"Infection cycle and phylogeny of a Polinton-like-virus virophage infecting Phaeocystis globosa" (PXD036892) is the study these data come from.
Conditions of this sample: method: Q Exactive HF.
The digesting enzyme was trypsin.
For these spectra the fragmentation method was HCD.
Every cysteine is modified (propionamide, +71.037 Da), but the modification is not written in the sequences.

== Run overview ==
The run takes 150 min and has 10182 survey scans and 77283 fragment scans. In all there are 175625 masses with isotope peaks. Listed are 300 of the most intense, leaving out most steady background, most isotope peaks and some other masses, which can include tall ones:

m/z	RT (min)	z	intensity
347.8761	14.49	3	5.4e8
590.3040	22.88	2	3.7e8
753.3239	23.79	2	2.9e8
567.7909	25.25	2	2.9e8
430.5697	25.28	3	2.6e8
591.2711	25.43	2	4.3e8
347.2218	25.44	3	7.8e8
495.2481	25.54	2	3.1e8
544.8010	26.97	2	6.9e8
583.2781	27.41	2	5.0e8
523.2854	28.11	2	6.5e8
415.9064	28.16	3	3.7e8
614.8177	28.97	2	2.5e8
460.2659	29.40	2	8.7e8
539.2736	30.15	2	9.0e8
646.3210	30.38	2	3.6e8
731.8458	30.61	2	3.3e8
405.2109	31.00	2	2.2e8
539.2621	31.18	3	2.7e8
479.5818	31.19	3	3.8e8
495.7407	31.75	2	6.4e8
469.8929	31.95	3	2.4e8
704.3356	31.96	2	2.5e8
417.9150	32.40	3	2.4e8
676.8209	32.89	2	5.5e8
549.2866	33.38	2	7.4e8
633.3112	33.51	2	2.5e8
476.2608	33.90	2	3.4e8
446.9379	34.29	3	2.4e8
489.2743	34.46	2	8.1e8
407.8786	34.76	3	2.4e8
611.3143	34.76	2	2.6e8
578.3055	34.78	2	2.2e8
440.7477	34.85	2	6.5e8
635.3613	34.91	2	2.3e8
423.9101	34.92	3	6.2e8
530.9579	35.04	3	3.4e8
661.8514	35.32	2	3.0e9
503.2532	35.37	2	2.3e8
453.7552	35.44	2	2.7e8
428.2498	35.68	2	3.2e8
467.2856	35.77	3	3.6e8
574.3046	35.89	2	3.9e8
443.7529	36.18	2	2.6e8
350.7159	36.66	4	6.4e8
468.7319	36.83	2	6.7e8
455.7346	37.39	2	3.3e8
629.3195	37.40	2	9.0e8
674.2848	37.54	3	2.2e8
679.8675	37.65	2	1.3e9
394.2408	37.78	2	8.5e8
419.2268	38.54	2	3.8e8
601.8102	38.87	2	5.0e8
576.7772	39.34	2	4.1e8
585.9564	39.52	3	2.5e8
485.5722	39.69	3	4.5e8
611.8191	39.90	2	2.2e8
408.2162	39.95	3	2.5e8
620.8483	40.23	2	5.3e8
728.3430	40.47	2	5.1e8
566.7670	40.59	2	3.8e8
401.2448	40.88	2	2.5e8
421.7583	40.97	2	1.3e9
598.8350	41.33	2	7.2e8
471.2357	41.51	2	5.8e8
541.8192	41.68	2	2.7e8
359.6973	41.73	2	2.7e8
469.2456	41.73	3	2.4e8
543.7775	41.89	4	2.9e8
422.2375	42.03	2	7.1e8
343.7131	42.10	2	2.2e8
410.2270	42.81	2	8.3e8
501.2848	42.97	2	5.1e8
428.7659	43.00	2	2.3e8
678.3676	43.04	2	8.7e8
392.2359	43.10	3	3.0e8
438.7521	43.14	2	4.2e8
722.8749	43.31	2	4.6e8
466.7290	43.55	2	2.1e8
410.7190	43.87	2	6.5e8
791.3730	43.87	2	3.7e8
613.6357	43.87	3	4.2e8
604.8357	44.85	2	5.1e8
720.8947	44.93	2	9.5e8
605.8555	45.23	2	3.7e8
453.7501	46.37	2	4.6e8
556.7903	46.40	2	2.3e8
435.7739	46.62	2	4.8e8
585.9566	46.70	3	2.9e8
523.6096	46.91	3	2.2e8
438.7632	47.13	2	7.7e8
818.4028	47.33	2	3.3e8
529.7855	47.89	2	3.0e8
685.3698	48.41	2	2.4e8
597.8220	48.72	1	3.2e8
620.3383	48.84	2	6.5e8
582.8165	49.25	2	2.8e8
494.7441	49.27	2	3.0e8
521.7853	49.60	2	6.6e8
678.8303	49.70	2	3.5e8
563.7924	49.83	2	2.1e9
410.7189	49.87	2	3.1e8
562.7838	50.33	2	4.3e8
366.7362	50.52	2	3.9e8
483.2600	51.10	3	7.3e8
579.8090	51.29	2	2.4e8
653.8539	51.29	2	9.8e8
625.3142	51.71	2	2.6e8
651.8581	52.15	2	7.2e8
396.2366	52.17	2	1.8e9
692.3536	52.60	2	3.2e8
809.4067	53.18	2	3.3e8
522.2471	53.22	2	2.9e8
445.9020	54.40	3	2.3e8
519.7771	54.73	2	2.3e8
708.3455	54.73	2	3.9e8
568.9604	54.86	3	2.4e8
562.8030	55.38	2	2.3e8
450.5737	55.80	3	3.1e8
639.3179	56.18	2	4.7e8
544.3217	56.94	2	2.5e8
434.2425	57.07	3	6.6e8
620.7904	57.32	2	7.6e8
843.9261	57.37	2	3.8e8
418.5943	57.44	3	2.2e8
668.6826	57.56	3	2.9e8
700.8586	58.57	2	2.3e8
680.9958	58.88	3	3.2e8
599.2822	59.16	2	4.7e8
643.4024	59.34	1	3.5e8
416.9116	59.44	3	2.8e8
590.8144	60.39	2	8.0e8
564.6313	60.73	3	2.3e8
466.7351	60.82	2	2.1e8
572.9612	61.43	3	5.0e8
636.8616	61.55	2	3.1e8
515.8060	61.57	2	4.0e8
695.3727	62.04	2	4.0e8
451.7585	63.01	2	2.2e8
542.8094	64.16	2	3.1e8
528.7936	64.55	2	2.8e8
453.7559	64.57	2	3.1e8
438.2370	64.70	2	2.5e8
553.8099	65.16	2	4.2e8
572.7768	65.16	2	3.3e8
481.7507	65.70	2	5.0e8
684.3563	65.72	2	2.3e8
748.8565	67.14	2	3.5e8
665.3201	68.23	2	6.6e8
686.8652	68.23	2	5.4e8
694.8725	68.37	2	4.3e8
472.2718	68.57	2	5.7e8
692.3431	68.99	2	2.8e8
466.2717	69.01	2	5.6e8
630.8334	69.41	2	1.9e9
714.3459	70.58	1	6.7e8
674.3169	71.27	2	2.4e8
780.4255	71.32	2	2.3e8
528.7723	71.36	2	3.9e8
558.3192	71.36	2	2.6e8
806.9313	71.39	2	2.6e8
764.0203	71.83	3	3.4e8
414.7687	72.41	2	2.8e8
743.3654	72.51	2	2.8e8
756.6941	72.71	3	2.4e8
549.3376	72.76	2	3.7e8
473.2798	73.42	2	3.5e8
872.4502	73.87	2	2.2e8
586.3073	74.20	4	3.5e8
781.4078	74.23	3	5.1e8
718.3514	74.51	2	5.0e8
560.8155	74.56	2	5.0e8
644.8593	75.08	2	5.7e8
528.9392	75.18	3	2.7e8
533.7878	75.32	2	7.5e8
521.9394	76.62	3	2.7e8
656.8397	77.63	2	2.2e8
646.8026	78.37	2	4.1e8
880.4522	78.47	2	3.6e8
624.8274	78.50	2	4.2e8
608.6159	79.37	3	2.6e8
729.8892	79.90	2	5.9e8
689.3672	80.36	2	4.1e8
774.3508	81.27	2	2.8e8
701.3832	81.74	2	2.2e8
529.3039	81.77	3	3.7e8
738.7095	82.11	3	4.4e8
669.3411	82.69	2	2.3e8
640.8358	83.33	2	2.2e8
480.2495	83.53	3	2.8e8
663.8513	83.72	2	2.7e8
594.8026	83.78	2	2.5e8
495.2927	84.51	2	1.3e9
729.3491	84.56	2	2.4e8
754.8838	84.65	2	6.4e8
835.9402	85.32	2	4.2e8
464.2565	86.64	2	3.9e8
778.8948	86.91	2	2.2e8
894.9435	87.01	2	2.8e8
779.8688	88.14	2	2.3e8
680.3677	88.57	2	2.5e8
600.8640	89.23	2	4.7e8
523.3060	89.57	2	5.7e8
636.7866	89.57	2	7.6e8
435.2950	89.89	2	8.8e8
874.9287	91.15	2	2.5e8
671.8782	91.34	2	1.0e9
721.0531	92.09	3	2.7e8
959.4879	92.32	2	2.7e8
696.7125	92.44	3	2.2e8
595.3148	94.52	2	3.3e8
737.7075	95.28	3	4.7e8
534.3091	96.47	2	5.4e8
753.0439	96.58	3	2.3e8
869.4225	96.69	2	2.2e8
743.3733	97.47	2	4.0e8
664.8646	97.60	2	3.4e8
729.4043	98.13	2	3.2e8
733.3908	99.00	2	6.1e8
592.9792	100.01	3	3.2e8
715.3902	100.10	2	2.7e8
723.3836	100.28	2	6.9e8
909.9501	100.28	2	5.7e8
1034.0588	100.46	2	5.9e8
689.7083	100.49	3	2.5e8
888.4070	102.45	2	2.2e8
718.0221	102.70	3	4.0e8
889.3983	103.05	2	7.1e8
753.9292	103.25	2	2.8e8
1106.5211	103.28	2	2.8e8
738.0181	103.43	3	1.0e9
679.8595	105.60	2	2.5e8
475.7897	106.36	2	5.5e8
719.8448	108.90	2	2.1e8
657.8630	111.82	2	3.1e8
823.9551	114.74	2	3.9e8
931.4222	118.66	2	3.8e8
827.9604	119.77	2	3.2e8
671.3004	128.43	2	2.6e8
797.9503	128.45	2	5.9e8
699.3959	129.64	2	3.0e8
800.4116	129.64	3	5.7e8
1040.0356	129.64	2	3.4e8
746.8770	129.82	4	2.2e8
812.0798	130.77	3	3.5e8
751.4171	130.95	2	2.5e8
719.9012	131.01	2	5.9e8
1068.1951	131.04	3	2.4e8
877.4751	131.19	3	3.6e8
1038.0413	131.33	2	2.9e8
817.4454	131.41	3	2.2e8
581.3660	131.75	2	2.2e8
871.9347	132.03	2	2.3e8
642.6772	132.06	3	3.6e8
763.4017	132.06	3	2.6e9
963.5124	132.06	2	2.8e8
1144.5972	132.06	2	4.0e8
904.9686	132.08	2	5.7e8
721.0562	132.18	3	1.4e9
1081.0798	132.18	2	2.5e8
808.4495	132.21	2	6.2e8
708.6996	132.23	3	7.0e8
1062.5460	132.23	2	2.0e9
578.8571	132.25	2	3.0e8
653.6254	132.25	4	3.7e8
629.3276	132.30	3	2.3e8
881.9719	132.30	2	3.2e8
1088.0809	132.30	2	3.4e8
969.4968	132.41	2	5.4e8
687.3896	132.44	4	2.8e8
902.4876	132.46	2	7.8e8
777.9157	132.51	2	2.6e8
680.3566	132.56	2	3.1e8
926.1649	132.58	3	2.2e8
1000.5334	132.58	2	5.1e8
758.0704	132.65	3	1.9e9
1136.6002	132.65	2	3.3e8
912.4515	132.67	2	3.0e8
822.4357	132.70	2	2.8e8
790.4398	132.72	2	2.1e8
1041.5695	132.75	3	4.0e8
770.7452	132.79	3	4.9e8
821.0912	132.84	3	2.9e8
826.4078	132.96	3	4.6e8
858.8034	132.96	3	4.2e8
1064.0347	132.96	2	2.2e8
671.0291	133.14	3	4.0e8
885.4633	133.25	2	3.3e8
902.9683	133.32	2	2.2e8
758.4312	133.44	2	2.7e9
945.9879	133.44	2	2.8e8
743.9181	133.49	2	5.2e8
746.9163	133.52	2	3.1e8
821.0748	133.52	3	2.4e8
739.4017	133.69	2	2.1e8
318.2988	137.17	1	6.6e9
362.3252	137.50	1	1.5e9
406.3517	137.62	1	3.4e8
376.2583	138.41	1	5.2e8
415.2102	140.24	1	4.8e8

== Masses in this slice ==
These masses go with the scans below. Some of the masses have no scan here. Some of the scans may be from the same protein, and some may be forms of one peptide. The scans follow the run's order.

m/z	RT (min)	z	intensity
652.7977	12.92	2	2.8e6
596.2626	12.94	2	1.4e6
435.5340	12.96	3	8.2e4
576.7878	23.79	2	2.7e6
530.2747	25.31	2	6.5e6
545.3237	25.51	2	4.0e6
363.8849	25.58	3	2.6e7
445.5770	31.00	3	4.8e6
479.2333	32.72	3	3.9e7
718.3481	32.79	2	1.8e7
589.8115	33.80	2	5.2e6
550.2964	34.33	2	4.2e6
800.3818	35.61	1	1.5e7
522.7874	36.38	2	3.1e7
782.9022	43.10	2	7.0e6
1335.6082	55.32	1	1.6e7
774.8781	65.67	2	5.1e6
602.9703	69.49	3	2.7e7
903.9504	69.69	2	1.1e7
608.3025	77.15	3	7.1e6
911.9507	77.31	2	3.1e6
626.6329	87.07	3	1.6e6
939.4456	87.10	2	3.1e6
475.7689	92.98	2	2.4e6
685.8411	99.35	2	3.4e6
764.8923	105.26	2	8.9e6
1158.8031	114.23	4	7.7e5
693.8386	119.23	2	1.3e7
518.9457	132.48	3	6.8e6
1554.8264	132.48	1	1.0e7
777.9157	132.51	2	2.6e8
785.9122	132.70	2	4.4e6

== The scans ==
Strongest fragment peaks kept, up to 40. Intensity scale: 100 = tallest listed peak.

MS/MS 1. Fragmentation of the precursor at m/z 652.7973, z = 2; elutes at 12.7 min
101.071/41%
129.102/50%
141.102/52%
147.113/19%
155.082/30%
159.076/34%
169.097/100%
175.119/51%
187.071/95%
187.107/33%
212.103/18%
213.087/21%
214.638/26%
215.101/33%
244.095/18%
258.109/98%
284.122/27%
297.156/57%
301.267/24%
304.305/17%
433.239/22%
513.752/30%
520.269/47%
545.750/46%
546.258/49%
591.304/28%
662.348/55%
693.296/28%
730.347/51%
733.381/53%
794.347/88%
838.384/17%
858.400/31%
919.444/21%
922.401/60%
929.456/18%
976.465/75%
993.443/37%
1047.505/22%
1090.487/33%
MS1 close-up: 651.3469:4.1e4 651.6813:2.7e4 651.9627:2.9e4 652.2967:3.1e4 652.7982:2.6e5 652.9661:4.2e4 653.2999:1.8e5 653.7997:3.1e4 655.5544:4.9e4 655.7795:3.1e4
Leading candidate: VDPAQTM[+15.9949]QNER, probability 0.99
Marked peaks:
* 101.071 = Imm-Q
* 175.119 = y1
* 187.107 = a2
* 215.101 = b2
* 284.122 = int. DPA
* 297.156 = int. PAQ
* 513.752 = y9-64^2
* 545.750 = y9^2
* 546.258 = y4
* 693.296 = y5
* 730.347 = y6-64
* 794.347 = y6
* 858.400 = y7-64
* 922.401 = y7
* 993.443 = y8
* 1090.487 = y9

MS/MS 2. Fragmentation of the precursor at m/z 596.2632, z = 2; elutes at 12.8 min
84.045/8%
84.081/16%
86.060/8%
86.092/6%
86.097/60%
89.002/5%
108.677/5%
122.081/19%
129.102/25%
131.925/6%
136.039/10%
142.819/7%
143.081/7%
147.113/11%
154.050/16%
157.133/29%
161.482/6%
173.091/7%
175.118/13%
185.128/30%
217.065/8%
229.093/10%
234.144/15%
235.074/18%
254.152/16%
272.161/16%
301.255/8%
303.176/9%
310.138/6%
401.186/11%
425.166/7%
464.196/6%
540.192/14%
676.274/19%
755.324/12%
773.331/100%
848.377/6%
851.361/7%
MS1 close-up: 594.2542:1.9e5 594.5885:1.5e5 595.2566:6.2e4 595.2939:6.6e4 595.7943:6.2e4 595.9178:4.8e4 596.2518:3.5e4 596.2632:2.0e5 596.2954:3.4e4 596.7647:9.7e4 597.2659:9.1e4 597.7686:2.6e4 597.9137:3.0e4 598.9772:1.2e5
Leading candidate: IASM[+15.9949]PPDDDSK, probability 0.95
Marked peaks:
* 84.081 = Imm-K-17
* 86.097 = Imm-L/I
* 129.102 = y1-18
* 147.113 = y1
* 157.133 = a2
* 185.128 = b2
* 217.065 = int. SM[+15.9949]-18
* 234.144 = y2
* 235.074 = int. SM[+15.9949]
* 254.152 = b3-18
* 272.161 = b3
* 310.138 = int. PPD
* 401.186 = b4-18
* 425.166 = int. PPDD
* 464.196 = y4
* 540.192 = int. PPDDD
* 676.274 = y6
* 755.324 = y7-18
* 773.331 = y7

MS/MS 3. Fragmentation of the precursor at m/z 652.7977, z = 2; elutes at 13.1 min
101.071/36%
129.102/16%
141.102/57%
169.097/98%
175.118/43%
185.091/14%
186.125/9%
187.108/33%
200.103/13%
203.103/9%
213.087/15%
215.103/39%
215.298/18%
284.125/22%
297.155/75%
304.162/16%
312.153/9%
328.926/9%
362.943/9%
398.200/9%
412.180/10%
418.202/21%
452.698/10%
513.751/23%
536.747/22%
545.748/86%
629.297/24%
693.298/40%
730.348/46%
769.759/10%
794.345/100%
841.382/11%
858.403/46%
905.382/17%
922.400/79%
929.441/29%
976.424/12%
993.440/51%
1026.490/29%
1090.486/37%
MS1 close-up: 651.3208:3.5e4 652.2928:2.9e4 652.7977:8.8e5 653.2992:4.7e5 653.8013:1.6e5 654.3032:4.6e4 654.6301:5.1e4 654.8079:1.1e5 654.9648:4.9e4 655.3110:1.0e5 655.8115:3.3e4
Same precursor as scan 1 and at about the same time. The peaks in common include scan 1's b2, y1, y5, y6, y7, y8, y9 and y9^2.
Leading candidate: VDPAQTM[+15.9949]QNER, probability 0.99
Marked peaks:
* 101.071 = Imm-Q
* 141.102 = int. PA-28
* 169.097 = int. PA
* 175.118 = y1
* 185.091 = int. DP-28
* 187.108 = a2
* 200.103 = int. AQ
* 213.087 = int. DP
* 215.103 = b2
* 284.125 = int. DPA
* 297.155 = int. PAQ
* 304.162 = y2
* 312.153 = b3
* 398.200 = int. PAQT
* 412.180 = int. DPAQ
* 418.202 = y3
* 452.698 = y7-18^2
* 513.751 = y9-64^2
* 536.747 = y9-18^2
* 545.748 = y9^2
* 629.297 = y5-64
* 693.298 = y5
* 730.348 = y6-64
* 794.345 = y6
* 858.403 = y7-64
* 905.382 = y7-17
* 922.400 = y7
* 929.441 = y8-64
* 976.424 = y8-17
* 993.440 = y8
* 1026.490 = y9-64
* 1090.486 = y9

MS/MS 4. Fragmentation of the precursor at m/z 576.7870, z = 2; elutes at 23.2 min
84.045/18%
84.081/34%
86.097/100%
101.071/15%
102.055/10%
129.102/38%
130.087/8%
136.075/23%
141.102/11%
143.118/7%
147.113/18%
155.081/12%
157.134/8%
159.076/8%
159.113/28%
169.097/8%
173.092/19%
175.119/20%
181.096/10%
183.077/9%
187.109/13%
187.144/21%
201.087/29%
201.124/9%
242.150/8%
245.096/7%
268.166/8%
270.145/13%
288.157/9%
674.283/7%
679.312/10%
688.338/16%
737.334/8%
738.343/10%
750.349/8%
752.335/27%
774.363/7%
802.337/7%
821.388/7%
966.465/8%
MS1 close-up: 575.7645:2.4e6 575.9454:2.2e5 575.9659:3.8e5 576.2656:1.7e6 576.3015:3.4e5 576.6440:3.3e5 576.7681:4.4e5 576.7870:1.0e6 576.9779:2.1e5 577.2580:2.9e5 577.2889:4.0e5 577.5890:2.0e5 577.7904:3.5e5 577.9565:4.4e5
Leading candidate: SVTISTNM[+15.9949]AGR, probability 0.90
Marked peaks:
* 86.097 = Imm-L/I
* 159.113 = a2
* 169.097 = b2-18
* 175.119 = y1
* 187.109 = b2
* 270.145 = b3-18
* 288.157 = b3
* 688.338 = y7-64
* 752.335 = y7
* 966.465 = y9

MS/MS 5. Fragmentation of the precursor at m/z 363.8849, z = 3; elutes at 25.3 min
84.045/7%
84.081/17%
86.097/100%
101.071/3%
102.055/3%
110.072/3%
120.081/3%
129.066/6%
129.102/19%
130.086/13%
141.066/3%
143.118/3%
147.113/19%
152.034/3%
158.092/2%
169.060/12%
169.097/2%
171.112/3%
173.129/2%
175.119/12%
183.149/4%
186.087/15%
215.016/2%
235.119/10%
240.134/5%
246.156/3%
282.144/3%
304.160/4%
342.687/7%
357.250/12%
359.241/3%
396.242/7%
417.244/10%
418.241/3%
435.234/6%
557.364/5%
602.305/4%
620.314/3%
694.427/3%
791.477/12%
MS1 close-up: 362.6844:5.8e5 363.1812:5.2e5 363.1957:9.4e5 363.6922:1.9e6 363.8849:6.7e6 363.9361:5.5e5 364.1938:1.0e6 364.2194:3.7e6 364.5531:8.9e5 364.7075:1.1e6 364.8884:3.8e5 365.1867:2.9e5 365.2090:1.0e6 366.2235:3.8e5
Leading candidate: IGQPHTVPIK, probability 0.99
Marked peaks:
* 84.045 = Imm-Q-17
* 84.081 = Imm-K-17
* 86.097 = Imm-L/I
* 101.071 = Imm-Q
* 110.072 = Imm-H
* 129.102 = y1-18
* 130.086 = y1-17
* 143.118 = a2
* 147.113 = y1
* 158.092 = int. GQ-28
* 171.112 = b2
* 186.087 = int. GQ
* 235.119 = int. PH
* 282.144 = b3-17
* 357.250 = y3
* 396.242 = y7^2
* 435.234 = int. PHTV
* 557.364 = y5
* 694.427 = y6
* 791.477 = y7

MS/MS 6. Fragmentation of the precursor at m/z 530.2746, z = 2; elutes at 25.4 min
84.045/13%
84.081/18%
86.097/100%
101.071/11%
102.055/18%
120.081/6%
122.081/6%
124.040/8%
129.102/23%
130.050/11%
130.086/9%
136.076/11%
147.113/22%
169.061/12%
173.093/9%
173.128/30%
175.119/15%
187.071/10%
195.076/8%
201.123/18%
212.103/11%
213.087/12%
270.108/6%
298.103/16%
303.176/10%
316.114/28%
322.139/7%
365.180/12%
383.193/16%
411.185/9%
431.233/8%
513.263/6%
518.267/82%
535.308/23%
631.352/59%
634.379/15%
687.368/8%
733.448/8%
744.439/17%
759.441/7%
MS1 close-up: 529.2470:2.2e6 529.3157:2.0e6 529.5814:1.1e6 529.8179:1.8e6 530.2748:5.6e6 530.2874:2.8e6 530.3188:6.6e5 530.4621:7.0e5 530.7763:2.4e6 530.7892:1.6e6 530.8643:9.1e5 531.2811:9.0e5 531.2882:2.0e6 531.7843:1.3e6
Leading candidate: EGEIISQAGR, probability 0.99
Marked peaks:
* 84.045 = Imm-E-18
* 86.097 = Imm-L/I
* 101.071 = Imm-Q
* 102.055 = a1
* 169.061 = b2-18
* 173.128 = int. IS-28
* 175.119 = y1
* 187.071 = b2
* 201.123 = int. IS
* 298.103 = b3-18
* 303.176 = y3
* 316.114 = b3
* 411.185 = b4-18
* 431.233 = y4
* 518.267 = y5
* 631.352 = y6
* 744.439 = y7

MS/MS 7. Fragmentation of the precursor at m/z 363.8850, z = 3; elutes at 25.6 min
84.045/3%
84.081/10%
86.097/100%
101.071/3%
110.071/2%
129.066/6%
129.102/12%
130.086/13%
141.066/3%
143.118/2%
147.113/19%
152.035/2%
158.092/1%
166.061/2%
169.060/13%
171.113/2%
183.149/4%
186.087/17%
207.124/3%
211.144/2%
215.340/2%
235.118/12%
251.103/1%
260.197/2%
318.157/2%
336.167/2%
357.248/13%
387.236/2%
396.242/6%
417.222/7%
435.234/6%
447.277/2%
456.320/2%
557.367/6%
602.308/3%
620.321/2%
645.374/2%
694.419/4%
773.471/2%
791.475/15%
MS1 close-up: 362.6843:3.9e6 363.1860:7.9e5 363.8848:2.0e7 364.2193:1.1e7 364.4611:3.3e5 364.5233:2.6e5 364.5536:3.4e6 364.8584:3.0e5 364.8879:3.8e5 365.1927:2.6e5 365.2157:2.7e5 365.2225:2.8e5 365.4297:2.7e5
The same precursor as scan 5 and at about the same time. Recurring here: that scan's b2, y1, y3, y5, y6, y7 and y7^2.
Leading candidate: IGQPHTVPIK, probability 0.99
Marked peaks:
* 84.045 = Imm-Q-17
* 84.081 = Imm-K-17
* 86.097 = Imm-L/I
* 101.071 = Imm-Q
* 110.071 = Imm-H
* 129.102 = y1-18
* 130.086 = y1-17
* 143.118 = a2
* 147.113 = y1
* 158.092 = int. GQ-28
* 171.113 = b2
* 183.149 = int. PI-28
* 186.087 = int. GQ
* 207.124 = int. PH-28
* 211.144 = int. PI
* 235.118 = int. PH
* 260.197 = y2
* 318.157 = int. PHT-18
* 336.167 = int. PHT
* 357.248 = y3
* 387.236 = y7-18^2
* 396.242 = y7^2
* 435.234 = int. PHTV
* 456.320 = y4
* 557.367 = y5
* 645.374 = int. PHTVPI
* 694.419 = y6
* 773.471 = y7-18
* 791.475 = y7

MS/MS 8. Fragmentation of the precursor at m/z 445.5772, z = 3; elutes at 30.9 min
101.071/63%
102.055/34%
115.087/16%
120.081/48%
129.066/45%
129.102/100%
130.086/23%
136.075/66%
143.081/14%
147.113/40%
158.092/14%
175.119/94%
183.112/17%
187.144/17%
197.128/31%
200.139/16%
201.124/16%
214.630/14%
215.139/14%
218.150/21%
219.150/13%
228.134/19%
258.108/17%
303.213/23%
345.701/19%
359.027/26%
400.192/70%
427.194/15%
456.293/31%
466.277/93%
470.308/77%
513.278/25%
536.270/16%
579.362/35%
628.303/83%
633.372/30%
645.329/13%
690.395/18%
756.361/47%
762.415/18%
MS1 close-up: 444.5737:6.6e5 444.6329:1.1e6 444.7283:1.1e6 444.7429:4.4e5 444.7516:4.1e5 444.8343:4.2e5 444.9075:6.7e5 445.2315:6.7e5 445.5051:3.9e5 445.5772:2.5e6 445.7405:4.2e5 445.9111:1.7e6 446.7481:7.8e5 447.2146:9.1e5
Leading candidate: RQDLDQIYKR, probability 0.99
Marked peaks:
* 101.071 = Imm-Q
* 136.075 = Imm-Y
* 158.092 = y1-17
* 175.119 = y1
* 303.213 = y2
* 345.701 = y5-17^2
* 400.192 = b3
* 466.277 = y3
* 513.278 = b4
* 579.362 = y4
* 628.303 = b5
* 690.395 = y5-17
* 756.361 = b6

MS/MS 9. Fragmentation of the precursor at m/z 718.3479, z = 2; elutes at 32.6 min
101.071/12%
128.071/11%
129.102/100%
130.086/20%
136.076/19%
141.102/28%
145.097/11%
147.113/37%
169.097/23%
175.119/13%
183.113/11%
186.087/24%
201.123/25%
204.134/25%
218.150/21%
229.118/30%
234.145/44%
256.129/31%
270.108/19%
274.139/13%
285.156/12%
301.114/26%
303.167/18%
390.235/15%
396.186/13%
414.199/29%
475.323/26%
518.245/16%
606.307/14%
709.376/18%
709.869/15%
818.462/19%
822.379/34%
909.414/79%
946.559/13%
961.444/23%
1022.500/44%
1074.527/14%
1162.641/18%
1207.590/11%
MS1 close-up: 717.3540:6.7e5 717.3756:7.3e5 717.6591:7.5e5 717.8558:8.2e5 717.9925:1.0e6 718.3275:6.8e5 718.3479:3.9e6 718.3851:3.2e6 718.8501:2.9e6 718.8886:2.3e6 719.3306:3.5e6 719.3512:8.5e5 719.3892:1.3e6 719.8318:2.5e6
Leading candidate: APYQEHTDYLAK, probability 0.90
Marked peaks:
* 101.071 = Imm-Q
* 129.102 = y1-18
* 130.086 = y1-17
* 136.076 = Imm-Y
* 141.102 = a2
* 147.113 = y1
* 169.097 = b2
* 201.123 = y2-17
* 218.150 = y2

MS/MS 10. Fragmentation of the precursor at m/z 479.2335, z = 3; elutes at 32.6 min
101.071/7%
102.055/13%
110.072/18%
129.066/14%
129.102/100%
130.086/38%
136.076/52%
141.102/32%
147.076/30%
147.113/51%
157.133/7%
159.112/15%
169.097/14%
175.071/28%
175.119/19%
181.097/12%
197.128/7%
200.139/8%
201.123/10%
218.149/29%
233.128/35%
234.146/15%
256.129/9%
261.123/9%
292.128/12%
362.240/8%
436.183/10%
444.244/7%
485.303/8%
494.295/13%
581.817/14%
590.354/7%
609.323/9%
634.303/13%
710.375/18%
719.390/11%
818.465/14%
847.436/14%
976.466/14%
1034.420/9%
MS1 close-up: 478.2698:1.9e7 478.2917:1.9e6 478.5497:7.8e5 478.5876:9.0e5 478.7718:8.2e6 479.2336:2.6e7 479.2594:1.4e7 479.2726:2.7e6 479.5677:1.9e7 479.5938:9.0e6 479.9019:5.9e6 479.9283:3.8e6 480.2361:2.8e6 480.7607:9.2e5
The same neutral mass as scan 9, at another charge and at about the same time. The peaks in common include that scan's b2, y1 and y2.
Leading candidate: APYQEHTDYLAK, probability 0.99
Marked peaks:
* 101.071 = Imm-Q
* 102.055 = Imm-E
* 110.072 = Imm-H
* 129.102 = y1-18
* 130.086 = y1-17
* 136.076 = Imm-Y
* 141.102 = a2
* 147.113 = y1
* 169.097 = b2
* 200.139 = y2-18
* 201.123 = y2-17
* 218.149 = y2
* 233.128 = int. PY-28
* 261.123 = int. PY
* 292.128 = int. YQ
* 494.295 = y4
* 609.323 = y5
* 634.303 = y10^2
* 710.375 = y6
* 847.436 = y7
* 976.466 = y8

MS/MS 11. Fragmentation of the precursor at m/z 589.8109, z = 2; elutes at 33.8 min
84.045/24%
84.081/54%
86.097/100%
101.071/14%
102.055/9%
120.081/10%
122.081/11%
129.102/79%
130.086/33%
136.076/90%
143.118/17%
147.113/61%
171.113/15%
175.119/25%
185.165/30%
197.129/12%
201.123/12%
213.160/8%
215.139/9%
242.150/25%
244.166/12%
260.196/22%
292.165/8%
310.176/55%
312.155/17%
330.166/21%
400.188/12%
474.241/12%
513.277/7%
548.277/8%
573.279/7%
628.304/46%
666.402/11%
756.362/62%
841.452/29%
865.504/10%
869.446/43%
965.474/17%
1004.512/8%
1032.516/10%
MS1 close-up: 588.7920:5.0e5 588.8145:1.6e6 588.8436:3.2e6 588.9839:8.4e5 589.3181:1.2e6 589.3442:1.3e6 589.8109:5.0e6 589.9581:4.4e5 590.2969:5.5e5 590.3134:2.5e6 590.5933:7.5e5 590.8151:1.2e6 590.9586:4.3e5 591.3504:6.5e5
Against scan 8, this peptide measures about 156.10 Da lighter. The peaks in common include that scan's b4, b5 and b6. Moved by the same mass: that scan's y2 to 147.113 (y1 here), y3 to 310.176 (y2 here).
Leading candidate: RQDLDQIYK, probability 0.99
Marked peaks:
* 84.045 = Imm-Q-17
* 84.081 = Imm-K-17
* 86.097 = Imm-L/I
* 101.071 = Imm-Q
* 129.102 = y1-18
* 130.086 = y1-17
* 136.076 = Imm-Y
* 147.113 = y1
* 242.150 = int. QI
* 292.165 = y2-18
* 310.176 = y2
* 513.277 = b4
* 628.304 = b5
* 756.362 = b6
* 841.452 = a7
* 869.446 = b7
* 1004.512 = y8-18
* 1032.516 = b8

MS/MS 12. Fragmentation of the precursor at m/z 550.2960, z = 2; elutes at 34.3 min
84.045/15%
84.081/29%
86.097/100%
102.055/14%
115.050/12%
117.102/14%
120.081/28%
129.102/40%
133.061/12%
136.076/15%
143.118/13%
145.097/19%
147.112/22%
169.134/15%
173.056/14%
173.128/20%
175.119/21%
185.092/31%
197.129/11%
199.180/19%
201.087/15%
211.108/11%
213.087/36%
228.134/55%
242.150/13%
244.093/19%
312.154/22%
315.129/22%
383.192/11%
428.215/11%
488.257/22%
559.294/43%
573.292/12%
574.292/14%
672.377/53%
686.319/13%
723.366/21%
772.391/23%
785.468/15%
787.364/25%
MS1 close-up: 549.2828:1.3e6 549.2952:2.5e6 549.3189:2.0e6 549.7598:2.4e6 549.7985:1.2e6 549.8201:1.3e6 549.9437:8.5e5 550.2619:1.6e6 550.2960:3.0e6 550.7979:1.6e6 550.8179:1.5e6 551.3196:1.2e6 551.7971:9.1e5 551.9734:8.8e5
Leading candidate: GGEALLAAQNR, probability 0.99
Marked peaks:
* 84.045 = Imm-E-18
* 86.097 = Imm-L/I
* 102.055 = Imm-E
* 115.050 = b2
* 175.119 = y1
* 244.093 = b3
* 315.129 = b4
* 428.215 = b5
* 488.257 = y4
* 559.294 = y5
* 672.377 = y6
* 785.468 = y7

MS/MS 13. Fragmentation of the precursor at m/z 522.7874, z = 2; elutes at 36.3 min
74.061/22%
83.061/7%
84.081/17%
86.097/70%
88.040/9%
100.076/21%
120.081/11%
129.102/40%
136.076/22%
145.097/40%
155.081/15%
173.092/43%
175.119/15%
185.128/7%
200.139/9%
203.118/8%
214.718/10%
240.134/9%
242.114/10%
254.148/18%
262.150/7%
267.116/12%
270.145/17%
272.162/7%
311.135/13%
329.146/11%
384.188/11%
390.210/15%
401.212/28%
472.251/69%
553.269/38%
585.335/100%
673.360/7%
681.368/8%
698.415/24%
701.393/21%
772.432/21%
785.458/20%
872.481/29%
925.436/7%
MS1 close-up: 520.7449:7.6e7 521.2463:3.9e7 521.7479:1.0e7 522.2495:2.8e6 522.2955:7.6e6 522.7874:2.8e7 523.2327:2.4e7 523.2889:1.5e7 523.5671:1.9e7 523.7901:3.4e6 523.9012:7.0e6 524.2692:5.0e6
Leading candidate: ATSSLLAPRE, probability 0.99
Marked peaks:
* 74.061 = Imm-T
* 86.097 = Imm-L/I
* 145.097 = a2
* 155.081 = b2-18
* 173.092 = b2
* 185.128 = int. LA
* 242.114 = b3-18
* 329.146 = b4-18
* 384.188 = y3-17
* 401.212 = y3
* 472.251 = y4
* 585.335 = y5
* 698.415 = y6
* 785.458 = y7
* 872.481 = y8

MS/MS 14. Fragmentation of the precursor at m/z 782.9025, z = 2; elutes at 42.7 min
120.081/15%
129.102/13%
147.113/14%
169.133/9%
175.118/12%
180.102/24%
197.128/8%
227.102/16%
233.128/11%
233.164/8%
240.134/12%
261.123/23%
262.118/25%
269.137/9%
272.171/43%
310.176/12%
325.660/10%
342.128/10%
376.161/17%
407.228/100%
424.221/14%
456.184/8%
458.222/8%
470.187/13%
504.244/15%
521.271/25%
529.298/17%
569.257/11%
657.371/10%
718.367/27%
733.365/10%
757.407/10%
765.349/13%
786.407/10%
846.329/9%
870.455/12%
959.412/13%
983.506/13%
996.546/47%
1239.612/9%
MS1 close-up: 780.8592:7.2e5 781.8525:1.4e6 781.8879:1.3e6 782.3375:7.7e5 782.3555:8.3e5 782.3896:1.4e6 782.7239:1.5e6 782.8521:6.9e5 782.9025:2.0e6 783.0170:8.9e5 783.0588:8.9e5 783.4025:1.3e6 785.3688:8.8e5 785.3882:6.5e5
Leading candidate: VPEDQPIESPQVAR, probability 0.99
Marked peaks:
* 169.133 = a2
* 175.118 = y1
* 197.128 = b2
* 569.257 = b5
* 657.371 = y6
* 733.365 = y13^2
* 786.407 = y7
* 996.546 = y9

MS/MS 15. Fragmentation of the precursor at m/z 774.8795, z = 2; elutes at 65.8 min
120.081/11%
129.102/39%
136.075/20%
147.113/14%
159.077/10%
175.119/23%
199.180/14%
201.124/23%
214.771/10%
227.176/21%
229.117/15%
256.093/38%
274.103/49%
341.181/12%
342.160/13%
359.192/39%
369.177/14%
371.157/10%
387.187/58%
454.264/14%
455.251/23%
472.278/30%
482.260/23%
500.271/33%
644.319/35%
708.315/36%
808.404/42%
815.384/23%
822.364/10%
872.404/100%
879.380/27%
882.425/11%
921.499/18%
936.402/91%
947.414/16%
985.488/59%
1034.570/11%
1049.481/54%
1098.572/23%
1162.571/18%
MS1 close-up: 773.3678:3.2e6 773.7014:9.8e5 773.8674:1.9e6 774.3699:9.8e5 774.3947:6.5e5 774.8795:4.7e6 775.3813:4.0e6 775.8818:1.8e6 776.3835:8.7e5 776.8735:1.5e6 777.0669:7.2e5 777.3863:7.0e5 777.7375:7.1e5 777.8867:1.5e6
Leading candidate: GTDILLGGNPAM[+15.9949]M[+15.9949]AR, probability 0.99
Marked peaks:
* 159.077 = b2
* 175.119 = y1
* 199.180 = int. IL-28
* 201.124 = int. DI-28
* 227.176 = int. IL
* 229.117 = int. DI
* 256.093 = b3-18
* 274.103 = b3
* 359.192 = a4
* 369.177 = b4-18
* 387.187 = b4
* 472.278 = a5
* 482.260 = b5-18
* 500.271 = b5
* 644.319 = y6-64
* 708.315 = y6
* 815.384 = y8-64
* 822.364 = y7
* 872.404 = y9-64
* 879.380 = y8
* 936.402 = y9
* 985.488 = y10-64
* 1049.481 = y10
* 1098.572 = y11-64
* 1162.571 = y11

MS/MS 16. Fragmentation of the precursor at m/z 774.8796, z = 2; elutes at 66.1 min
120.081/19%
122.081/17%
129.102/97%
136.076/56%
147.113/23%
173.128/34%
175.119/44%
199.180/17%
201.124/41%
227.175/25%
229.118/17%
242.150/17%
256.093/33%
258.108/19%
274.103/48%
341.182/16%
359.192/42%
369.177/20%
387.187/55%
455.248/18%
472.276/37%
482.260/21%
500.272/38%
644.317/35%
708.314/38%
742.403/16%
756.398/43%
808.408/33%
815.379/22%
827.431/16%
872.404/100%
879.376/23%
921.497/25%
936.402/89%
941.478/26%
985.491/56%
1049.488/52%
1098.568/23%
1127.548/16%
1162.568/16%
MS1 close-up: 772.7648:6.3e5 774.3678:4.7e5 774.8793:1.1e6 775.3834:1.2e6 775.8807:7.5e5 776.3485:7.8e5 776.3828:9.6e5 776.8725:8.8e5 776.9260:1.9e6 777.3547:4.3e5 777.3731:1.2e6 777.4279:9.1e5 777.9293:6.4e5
The same precursor as scan 15 and at about the same time. Recurring here: scan 15's b4, b5, y1, y6, y8, y9, y10 and y11.
Leading candidate: GTDILLGGNPAM[+15.9949]M[+15.9949]AR, probability 0.99
Marked peaks:
* 175.119 = y1
* 256.093 = b3-18
* 274.103 = b3
* 359.192 = a4
* 369.177 = b4-18
* 387.187 = b4
* 472.276 = a5
* 482.260 = b5-18
* 500.272 = b5
* 644.317 = y6-64
* 708.314 = y6
* 815.379 = y8-64
* 872.404 = y9-64
* 879.376 = y8
* 936.402 = y9
* 985.491 = y10-64
* 1049.488 = y10
* 1098.568 = y11-64
* 1162.568 = y11

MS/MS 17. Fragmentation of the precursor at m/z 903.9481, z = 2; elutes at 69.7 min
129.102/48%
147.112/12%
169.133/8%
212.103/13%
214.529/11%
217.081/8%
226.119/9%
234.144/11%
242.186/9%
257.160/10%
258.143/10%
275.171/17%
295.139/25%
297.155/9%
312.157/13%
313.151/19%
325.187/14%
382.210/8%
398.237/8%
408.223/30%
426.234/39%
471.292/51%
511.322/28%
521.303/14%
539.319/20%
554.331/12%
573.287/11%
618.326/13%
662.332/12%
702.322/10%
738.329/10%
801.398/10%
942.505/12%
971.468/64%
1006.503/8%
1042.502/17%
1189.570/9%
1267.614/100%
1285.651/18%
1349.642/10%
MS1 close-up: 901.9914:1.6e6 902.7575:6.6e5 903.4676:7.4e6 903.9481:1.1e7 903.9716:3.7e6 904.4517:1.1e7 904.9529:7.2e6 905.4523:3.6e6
Leading candidate: DTIKDEVM[+15.9949]QIM[+15.9949]PVQK, probability 0.90
Marked peaks:
* 129.102 = y1-18
* 147.112 = y1
* 217.081 = b2
* 257.160 = y2-18
* 258.143 = y2-17
* 275.171 = y2
* 312.157 = b3-18
* 325.187 = int. PVQ
* 471.292 = y4
* 554.331 = y5-64
* 573.287 = b5
* 618.326 = y5
* 702.322 = b6
* 801.398 = b7
* 942.505 = y8-64
* 1006.503 = y8
* 1189.570 = b10
* 1285.651 = y11-64
* 1349.642 = y11

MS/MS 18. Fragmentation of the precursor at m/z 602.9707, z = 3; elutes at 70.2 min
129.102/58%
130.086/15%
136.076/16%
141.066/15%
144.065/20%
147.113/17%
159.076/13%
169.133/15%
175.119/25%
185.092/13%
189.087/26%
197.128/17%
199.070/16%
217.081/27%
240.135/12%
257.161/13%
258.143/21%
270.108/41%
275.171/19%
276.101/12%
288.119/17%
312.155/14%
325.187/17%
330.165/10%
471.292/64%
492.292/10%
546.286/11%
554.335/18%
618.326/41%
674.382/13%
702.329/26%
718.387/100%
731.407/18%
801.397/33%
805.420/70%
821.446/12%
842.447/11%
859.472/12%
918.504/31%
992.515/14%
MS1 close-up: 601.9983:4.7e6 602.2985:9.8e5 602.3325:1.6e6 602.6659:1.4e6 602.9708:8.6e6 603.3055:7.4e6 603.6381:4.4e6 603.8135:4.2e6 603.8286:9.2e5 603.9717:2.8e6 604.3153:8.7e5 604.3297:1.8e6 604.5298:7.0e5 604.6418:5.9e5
Same neutral mass as scan 17, in a different charge state. The peaks in common include scan 17's b2, b6, b7, y1, y2, y4 and y5.
Leading candidate: DTIKDEVM[+15.9949]QIM[+15.9949]PVQK, probability 0.99
Marked peaks:
* 129.102 = y1-18
* 130.086 = y1-17
* 147.113 = y1
* 189.087 = a2
* 199.070 = b2-18
* 217.081 = b2
* 257.161 = y2-18
* 258.143 = y2-17
* 275.171 = y2
* 312.155 = b3-18
* 325.187 = int. PVQ
* 330.165 = b3
* 471.292 = y4
* 618.326 = y5
* 702.329 = b6
* 731.407 = y6
* 801.397 = b7
* 842.447 = y7-17
* 859.472 = y7
Probable co-eluting peptide: ASELSPEVFAR, 2+, precursor 603.31. Ions: b2 159.076, y1 175.119, b3 288.119, y4 492.292, y6 718.387, y7 805.420, y8 918.504

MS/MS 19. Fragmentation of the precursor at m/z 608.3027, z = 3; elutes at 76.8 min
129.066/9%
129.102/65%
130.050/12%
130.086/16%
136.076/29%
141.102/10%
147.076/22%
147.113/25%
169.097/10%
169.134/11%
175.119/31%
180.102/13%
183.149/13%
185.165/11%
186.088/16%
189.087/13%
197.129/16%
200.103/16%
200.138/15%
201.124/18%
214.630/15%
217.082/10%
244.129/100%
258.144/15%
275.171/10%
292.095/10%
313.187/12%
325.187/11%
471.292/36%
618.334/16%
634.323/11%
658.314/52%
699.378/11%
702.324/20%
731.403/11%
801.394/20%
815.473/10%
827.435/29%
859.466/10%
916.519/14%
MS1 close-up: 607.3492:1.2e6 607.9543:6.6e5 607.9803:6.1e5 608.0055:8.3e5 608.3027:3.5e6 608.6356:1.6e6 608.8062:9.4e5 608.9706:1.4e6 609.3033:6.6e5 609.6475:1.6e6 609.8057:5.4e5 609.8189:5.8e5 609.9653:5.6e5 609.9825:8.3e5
Against scan 18, the neutral mass is about 16.00 Da heavier. Recurring here: scan 18's b6, b7, y1, y2, y4, y5, y6 and y7.
Leading candidate: DTIKDEVM[+31.9898]QIM[+15.9949]PVQK, probability 0.90
Marked peaks:
* 129.102 = y1-18
* 130.086 = y1-17
* 147.113 = y1
* 189.087 = a2
* 217.082 = b2
* 258.144 = y2-17
* 275.171 = y2
* 325.187 = int. PVQ
* 471.292 = y4
* 618.334 = y5
* 702.324 = b6
* 731.403 = y6
* 801.394 = b7
* 859.466 = y7

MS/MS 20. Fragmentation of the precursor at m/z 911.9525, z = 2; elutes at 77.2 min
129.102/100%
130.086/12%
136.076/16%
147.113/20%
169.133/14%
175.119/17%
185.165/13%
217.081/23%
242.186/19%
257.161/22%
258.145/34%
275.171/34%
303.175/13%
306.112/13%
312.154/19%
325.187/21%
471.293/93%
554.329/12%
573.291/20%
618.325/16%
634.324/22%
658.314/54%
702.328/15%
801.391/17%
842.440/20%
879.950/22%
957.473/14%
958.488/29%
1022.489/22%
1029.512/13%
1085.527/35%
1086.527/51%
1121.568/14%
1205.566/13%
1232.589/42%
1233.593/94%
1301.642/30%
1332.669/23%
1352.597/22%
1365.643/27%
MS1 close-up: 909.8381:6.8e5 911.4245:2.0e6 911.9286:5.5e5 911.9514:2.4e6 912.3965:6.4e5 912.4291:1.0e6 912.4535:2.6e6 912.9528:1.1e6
Same neutral mass as scan 19, in a different charge state and at about the same time. The peaks in common include scan 19's b2, b6, b7, y1, y2, y4 and y5.
Leading candidate: DTIKDEVM[+31.9898]QIM[+15.9949]PVQK, probability 0.90
Marked peaks:
* 129.102 = y1-18
* 130.086 = y1-17
* 147.113 = y1
* 217.081 = b2
* 242.186 = int. IK
* 257.161 = y2-18
* 258.145 = y2-17
* 275.171 = y2
* 312.154 = b3-18
* 325.187 = int. PVQ
* 471.293 = y4
* 554.329 = y5-64
* 573.291 = b5
* 618.325 = y5
* 702.328 = b6
* 801.391 = b7
* 842.440 = y7-17
* 879.950 = prec-64^2
* 1022.489 = y8
* 1121.568 = y9
* 1205.566 = b10
* 1232.589 = y10-18
* 1233.593 = y10-17
* 1301.642 = y11-64
* 1352.597 = b11
* 1365.643 = y11

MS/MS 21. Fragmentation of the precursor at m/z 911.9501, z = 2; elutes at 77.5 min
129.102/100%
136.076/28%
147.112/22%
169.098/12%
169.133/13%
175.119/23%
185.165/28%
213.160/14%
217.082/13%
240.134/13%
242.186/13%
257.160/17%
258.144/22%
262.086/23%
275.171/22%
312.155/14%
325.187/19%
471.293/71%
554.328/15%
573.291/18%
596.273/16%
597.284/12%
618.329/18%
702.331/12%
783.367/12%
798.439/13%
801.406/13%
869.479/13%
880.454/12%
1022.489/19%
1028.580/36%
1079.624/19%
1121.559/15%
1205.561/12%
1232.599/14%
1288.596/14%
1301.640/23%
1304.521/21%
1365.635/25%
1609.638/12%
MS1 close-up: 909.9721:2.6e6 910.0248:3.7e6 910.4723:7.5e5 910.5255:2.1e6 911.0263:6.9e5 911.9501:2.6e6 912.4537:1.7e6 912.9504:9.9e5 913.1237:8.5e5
The same neutral mass as scan 19, at another charge. Shared peaks include that scan's b2, b6, b7, y1, y2, y4 and y5.
Leading candidate: DTIKDEVM[+31.9898]QIM[+15.9949]PVQK, probability 0.85
Marked peaks:
* 129.102 = y1-18
* 147.112 = y1
* 217.082 = b2
* 257.160 = y2-18
* 258.144 = y2-17
* 275.171 = y2
* 312.155 = b3-18
* 325.187 = int. PVQ
* 471.293 = y4
* 554.328 = y5-64
* 573.291 = b5
* 618.329 = y5
* 702.331 = b6
* 801.406 = b7
* 1022.489 = y8
* 1121.559 = y9
* 1205.561 = b10
* 1232.599 = y10-18
* 1301.640 = y11-64
* 1365.635 = y11

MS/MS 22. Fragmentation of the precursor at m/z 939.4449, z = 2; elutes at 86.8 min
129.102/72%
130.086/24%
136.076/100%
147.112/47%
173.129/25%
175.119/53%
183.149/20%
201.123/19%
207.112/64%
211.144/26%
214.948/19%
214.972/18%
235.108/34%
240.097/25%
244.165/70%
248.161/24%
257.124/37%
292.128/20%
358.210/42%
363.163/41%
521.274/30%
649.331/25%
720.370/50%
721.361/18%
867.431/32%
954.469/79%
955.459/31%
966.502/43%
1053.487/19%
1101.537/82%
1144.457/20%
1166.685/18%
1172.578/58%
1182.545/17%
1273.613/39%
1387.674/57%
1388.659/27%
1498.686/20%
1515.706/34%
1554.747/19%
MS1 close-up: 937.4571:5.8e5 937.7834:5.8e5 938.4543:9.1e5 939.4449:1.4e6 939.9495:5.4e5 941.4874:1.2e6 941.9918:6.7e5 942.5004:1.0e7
Leading candidate: AYQQNTAFSFAQYNPK, probability 0.99
Marked peaks:
* 129.102 = y1-18
* 130.086 = y1-17
* 136.076 = Imm-Y
* 147.112 = y1
* 207.112 = a2
* 235.108 = b2
* 244.165 = y2
* 257.124 = int. QQ
* 292.128 = int. YQ
* 358.210 = y3
* 363.163 = b3
* 521.274 = y4
* 649.331 = y5
* 720.370 = y6
* 867.431 = y7
* 954.469 = y8
* 1101.537 = y9
* 1172.578 = y10
* 1273.613 = y11
* 1387.674 = y12
* 1498.686 = y13-17
* 1515.706 = y13

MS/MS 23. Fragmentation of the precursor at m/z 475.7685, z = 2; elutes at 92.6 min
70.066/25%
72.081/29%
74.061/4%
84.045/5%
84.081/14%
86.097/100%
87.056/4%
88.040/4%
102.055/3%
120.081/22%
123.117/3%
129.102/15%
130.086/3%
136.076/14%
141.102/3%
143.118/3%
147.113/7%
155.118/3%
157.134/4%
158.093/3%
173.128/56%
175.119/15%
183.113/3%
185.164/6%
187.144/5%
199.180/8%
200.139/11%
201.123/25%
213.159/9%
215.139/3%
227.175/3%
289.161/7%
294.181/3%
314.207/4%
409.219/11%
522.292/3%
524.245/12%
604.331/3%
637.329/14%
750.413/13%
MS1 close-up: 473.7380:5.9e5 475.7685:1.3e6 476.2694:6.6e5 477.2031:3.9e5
Leading candidate: SLLLDSFR, probability 0.99
Marked peaks:
* 86.097 = Imm-L/I
* 88.040 = Imm-D
* 120.081 = Imm-F
* 158.093 = y1-17
* 173.128 = a2
* 175.119 = y1
* 183.113 = b2-18
* 199.180 = int. LL-28
* 201.123 = b2
* 227.175 = int. LL
* 314.207 = b3
* 409.219 = y3
* 524.245 = y4
* 637.329 = y5
* 750.413 = y6

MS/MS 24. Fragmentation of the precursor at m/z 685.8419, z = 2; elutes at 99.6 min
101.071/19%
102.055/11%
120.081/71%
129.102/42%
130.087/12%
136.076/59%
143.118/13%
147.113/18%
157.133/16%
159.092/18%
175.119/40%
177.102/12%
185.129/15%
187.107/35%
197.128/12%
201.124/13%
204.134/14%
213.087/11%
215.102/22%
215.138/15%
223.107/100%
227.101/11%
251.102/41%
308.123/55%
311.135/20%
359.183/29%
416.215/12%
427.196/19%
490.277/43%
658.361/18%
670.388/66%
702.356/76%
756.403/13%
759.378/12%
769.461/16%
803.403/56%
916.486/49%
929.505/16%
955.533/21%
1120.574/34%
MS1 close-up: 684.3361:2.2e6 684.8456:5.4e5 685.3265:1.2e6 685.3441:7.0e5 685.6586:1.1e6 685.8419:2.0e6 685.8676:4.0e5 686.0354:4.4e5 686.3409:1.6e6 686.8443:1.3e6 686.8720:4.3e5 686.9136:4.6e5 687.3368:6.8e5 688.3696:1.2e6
Leading candidate: SYGFLTPDLW[+15.9949]R, probability 0.70
Marked peaks:
* 120.081 = Imm-F
* 136.076 = Imm-Y
* 159.092 = Imm-W
* 175.119 = y1
* 197.128 = int. LT-18
* 213.087 = int. PD
* 215.138 = int. LT
* 223.107 = a2
* 251.102 = b2
* 308.123 = b3
* 359.183 = y2-18
* 490.277 = y3
* 702.356 = y5
* 803.403 = y6
* 916.486 = y7
* 1120.574 = y9

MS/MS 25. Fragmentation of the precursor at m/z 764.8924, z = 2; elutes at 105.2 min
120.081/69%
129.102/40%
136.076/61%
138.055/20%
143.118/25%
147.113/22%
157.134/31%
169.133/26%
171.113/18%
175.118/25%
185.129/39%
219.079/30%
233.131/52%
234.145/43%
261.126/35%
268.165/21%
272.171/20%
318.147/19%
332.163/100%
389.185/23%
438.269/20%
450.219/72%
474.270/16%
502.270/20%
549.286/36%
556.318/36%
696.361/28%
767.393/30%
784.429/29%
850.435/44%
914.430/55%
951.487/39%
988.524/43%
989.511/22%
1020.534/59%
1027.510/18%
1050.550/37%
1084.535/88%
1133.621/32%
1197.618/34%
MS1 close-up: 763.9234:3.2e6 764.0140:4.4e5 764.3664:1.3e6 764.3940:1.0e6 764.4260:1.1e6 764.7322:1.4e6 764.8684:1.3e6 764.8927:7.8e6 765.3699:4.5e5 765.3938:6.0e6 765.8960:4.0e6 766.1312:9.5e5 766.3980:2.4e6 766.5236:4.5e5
Leading candidate: GGSYLVTVNDYLAR at M+1, probability 0.75
Marked peaks:
* 136.076 = Imm-Y
* 175.118 = y1
* 850.435 = y7
* 951.487 = y8
* 1050.550 = y9

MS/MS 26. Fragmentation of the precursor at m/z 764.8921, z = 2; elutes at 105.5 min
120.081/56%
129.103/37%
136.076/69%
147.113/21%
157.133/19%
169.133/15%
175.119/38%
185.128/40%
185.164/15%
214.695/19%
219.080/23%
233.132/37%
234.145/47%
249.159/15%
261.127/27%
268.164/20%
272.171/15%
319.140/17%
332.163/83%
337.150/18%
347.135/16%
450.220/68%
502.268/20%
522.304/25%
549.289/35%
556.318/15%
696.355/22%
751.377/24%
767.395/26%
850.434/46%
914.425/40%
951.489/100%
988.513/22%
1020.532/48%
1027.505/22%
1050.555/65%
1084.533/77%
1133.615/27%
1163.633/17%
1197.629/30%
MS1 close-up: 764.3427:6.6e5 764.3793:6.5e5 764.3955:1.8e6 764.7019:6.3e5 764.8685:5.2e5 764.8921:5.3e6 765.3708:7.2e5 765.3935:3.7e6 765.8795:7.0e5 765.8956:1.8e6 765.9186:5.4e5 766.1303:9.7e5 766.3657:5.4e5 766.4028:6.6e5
Leading candidate: GGSYLVTVNDYLAR at M+1, probability 0.99
Marked peaks:
* 136.076 = Imm-Y
* 175.119 = y1
* 347.135 = b4-18
* 522.304 = y4
* 751.377 = y6
* 850.434 = y7
* 951.489 = y8
* 1050.555 = y9
* 1163.633 = y10

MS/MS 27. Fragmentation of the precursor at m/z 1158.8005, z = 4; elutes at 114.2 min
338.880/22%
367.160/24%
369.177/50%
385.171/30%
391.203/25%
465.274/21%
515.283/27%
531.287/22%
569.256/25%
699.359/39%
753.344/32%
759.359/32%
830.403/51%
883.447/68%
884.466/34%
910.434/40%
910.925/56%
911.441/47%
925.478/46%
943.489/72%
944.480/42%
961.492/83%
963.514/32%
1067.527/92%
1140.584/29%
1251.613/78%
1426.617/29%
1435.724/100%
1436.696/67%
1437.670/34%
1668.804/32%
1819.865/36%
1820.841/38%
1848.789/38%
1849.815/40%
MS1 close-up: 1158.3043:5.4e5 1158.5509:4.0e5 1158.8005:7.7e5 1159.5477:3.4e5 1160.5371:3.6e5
Leading candidate: unknown

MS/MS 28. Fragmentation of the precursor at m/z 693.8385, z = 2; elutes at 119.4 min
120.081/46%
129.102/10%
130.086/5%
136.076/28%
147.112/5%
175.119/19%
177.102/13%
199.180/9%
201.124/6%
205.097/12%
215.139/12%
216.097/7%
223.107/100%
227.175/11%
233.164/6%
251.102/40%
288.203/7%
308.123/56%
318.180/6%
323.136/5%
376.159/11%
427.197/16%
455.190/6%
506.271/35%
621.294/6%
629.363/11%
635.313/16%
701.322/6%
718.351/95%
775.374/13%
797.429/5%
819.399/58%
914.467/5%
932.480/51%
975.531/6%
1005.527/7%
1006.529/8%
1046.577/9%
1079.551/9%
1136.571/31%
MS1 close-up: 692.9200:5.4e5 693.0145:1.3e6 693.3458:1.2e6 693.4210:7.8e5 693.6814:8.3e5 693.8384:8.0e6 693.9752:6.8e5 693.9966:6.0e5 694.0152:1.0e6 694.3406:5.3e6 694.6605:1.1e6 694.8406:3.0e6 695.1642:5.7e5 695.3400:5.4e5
Leading candidate: SYGFLTPDLW[+31.9898]R, probability 0.90
Marked peaks:
* 120.081 = Imm-F
* 136.076 = Imm-Y
* 175.119 = y1
* 177.102 = int. GF-28
* 205.097 = int. GF
* 215.139 = int. LT
* 223.107 = a2
* 251.102 = b2
* 308.123 = b3
* 318.180 = int. GFL
* 376.159 = y2-17
* 427.197 = a4
* 455.190 = b4
* 506.271 = y3
* 621.294 = y4
* 701.322 = y5-17
* 718.351 = y5
* 819.399 = y6
* 914.467 = y7-18
* 932.480 = y7
* 1079.551 = y8
* 1136.571 = y9

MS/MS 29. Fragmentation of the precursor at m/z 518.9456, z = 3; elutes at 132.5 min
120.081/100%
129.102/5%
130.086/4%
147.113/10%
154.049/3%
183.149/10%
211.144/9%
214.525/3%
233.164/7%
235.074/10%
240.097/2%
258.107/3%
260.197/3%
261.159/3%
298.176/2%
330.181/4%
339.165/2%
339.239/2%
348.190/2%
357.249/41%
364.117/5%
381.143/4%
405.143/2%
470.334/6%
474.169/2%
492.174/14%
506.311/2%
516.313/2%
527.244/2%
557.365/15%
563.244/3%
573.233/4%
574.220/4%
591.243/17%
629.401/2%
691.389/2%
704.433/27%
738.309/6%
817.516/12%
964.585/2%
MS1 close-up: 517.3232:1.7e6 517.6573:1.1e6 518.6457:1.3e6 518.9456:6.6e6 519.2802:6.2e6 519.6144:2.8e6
Leading candidate: SM[+15.9949]EQVFLFSLPIK, probability 0.99
Marked peaks:
* 120.081 = Imm-F
* 129.102 = y1-18
* 130.086 = y1-17
* 147.113 = y1
* 183.149 = int. LP-28
* 211.144 = int. LP
* 233.164 = int. FL-28
* 235.074 = b2
* 240.097 = int. EQ-18
* 258.107 = int. EQ
* 260.197 = y2
* 261.159 = int. FL
* 298.176 = int. SLP
* 330.181 = int. LFS-18
* 339.239 = y3-18
* 348.190 = int. LFS
* 357.249 = y3
* 364.117 = b3
* 405.143 = int. M[+15.9949]EQ
* 470.334 = y4
* 474.169 = b4-18
* 492.174 = b4
* 527.244 = b5-64
* 557.365 = y5
* 573.233 = b5-18
* 574.220 = b5-17
* 591.243 = b5
* 704.433 = y6
* 738.309 = b6
* 817.516 = y7
* 964.585 = y8

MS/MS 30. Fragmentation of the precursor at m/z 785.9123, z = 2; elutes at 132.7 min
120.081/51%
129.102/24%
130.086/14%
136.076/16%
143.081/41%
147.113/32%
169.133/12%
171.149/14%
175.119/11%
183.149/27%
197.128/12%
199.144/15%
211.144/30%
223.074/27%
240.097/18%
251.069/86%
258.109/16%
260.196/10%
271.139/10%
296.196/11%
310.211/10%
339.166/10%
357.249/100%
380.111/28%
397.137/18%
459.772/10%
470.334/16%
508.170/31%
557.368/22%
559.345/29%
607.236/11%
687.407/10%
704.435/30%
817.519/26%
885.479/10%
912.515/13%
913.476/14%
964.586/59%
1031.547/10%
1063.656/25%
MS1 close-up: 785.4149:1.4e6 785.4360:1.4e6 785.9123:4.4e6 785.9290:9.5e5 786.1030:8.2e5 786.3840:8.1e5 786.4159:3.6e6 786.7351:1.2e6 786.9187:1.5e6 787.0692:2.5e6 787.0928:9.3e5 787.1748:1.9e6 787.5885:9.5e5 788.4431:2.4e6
Relative to scan 29, the neutral mass is about 16.00 Da heavier. Shared peaks include scan 29's y1, y2, y3, y4, y5, y6, y7 and y8. Moved by the same mass: that scan's b2 to 251.069, b3 to 380.111, b4 to 508.170, b5 to 607.236.
Leading candidate: SM[+31.9898]EQVFLFSLPIK, probability 0.85
Marked peaks:
* 120.081 = Imm-F
* 129.102 = y1-18
* 130.086 = y1-17
* 147.113 = y1
* 183.149 = int. LP-28
* 211.144 = int. LP
* 223.074 = a2
* 240.097 = int. EQ-18
* 251.069 = b2
* 258.109 = int. EQ
* 260.196 = y2
* 357.249 = y3
* 380.111 = b3
* 470.334 = y4
* 508.170 = b4
* 557.368 = y5
* 607.236 = b5
* 687.407 = y6-17
* 704.435 = y6
* 817.519 = y7
* 964.586 = y8
* 1063.656 = y9

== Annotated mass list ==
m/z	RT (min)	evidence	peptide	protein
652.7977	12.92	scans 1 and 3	VDPAQTM[+15.9949]QNER	K Homology domain-containing protein (A0A7S0E7D2)
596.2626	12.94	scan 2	IASM[+15.9949]PPDDDSK	K Homology domain-containing protein (A0A7S0E7D2)
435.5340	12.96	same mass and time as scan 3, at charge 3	VDPAQTM[+15.9949]QNER	K Homology domain-containing protein (A0A7S0E7D2)
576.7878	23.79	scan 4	SVTISTNM[+15.9949]AGR	Protein translocase subunit SecA (A0A7S0NGF1)
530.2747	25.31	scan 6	EGEIISQAGR	Protein translocase subunit SecA (A0A7S0NGF1)
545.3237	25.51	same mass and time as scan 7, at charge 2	IGQPHTVPIK	Small ribosomal subunit protein uS5 (A0A7S0F1S5)
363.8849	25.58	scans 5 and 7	IGQPHTVPIK	Small ribosomal subunit protein uS5 (A0A7S0F1S5)
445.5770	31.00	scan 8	RQDLDQIYKR	Uncharacterized protein (A0A7S0DY29)
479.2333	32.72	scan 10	APYQEHTDYLAK	Small ribosomal subunit protein uS5 (A0A7S0F1S5)
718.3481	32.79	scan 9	APYQEHTDYLAK	Small ribosomal subunit protein uS5 (A0A7S0F1S5)
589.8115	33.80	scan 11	RQDLDQIYK	Uncharacterized protein (A0A7S0DY29)
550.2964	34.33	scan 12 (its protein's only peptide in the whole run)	GGEALLAAQNR	Calcineurin-like phosphoesterase domain-containing protein (A0A7S0EDC0) (rests on one peptide)
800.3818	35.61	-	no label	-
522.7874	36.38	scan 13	ATSSLLAPRE	Small ribosomal subunit protein uS5 (A0A7S0F1S5)
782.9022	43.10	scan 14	VPEDQPIESPQVAR	Protein translocase subunit SecA (A0A7S0NGF1)
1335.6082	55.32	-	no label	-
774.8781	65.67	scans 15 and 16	GTDILLGGNPAM[+15.9949]M[+15.9949]AR	Protein translocase subunit SecA (A0A7S0NGF1)
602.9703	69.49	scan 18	DTIKDEVM[+15.9949]QIM[+15.9949]PVQK	Small ribosomal subunit protein uS5 (A0A7S0F1S5)
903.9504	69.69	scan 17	DTIKDEVM[+15.9949]QIM[+15.9949]PVQK	Small ribosomal subunit protein uS5 (A0A7S0F1S5)
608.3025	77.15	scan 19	DTIKDEVM[+31.9898]QIM[+15.9949]PVQK	Small ribosomal subunit protein uS5 (A0A7S0F1S5)
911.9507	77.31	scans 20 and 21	DTIKDEVM[+31.9898]QIM[+15.9949]PVQK	Small ribosomal subunit protein uS5 (A0A7S0F1S5)
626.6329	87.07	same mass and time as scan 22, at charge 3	AYQQNTAFSFAQYNPK	Protein translocase subunit SecA (A0A7S0NGF1)
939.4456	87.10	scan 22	AYQQNTAFSFAQYNPK	Protein translocase subunit SecA (A0A7S0NGF1)
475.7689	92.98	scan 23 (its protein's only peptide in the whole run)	SLLLDSFR	Protein transport protein SEC23 (A0A7S0I4W7) (rests on one peptide)
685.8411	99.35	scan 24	SYGFLTPDLW[+15.9949]R (uncertain)	Small ribosomal subunit protein uS5 (A0A7S0F1S5), if the peptide is right
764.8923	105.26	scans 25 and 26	GGSYLVTVNDYLAR at M+1	Protein translocase subunit SecA (A0A7S0NGF1)
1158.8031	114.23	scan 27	no label	-
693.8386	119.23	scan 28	SYGFLTPDLW[+31.9898]R	Small ribosomal subunit protein uS5 (A0A7S0F1S5)
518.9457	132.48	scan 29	SM[+15.9949]EQVFLFSLPIK	Small ribosomal subunit protein uS5 (A0A7S0F1S5)
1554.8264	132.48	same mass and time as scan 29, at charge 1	SM[+15.9949]EQVFLFSLPIK	Small ribosomal subunit protein uS5 (A0A7S0F1S5)
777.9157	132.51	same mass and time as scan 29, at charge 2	SM[+15.9949]EQVFLFSLPIK	Small ribosomal subunit protein uS5 (A0A7S0F1S5)
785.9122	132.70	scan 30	SM[+31.9898]EQVFLFSLPIK	Small ribosomal subunit protein uS5 (A0A7S0F1S5)

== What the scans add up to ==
- Scans 1, 2 and 3: 2 peptides of K Homology domain-containing protein (PANT1444_LOCUS4918, A0A7S0E7D2, Phaeocystis antarctica). These scans cover residues 146-156 and 178-188 of its 231 residues.
- Scans 4, 6, 14, 15, 16, 22 and 26: 6 peptides of Protein translocase subunit SecA (PANT1444_LOCUS21995, A0A7S0NGF1, Phaeocystis antarctica). These scans cover residues 142-155, 490-499, 502-527, 698-711 and 903-918 of its 927 residues. Scan 25 may belong here too.
- Scans 5, 7, 9, 10, 13, 17, 18, 19, 20, 21, 28, 29 and 30: 6 peptides of Small ribosomal subunit protein uS5 (PANT1444_LOCUS16169, A0A7S0F1S5, Phaeocystis antarctica). These scans cover residues 55-67, 78-92, 152-161, 225-235, 242-253 and 260-269 of its 269 residues. Scan 24 may belong here too.
- Scans 8 and 11: 2 peptides of Uncharacterized protein (PANT1444_LOCUS139, A0A7S0DY29, Phaeocystis antarctica). These scans cover residues 136-145 of its 180 residues.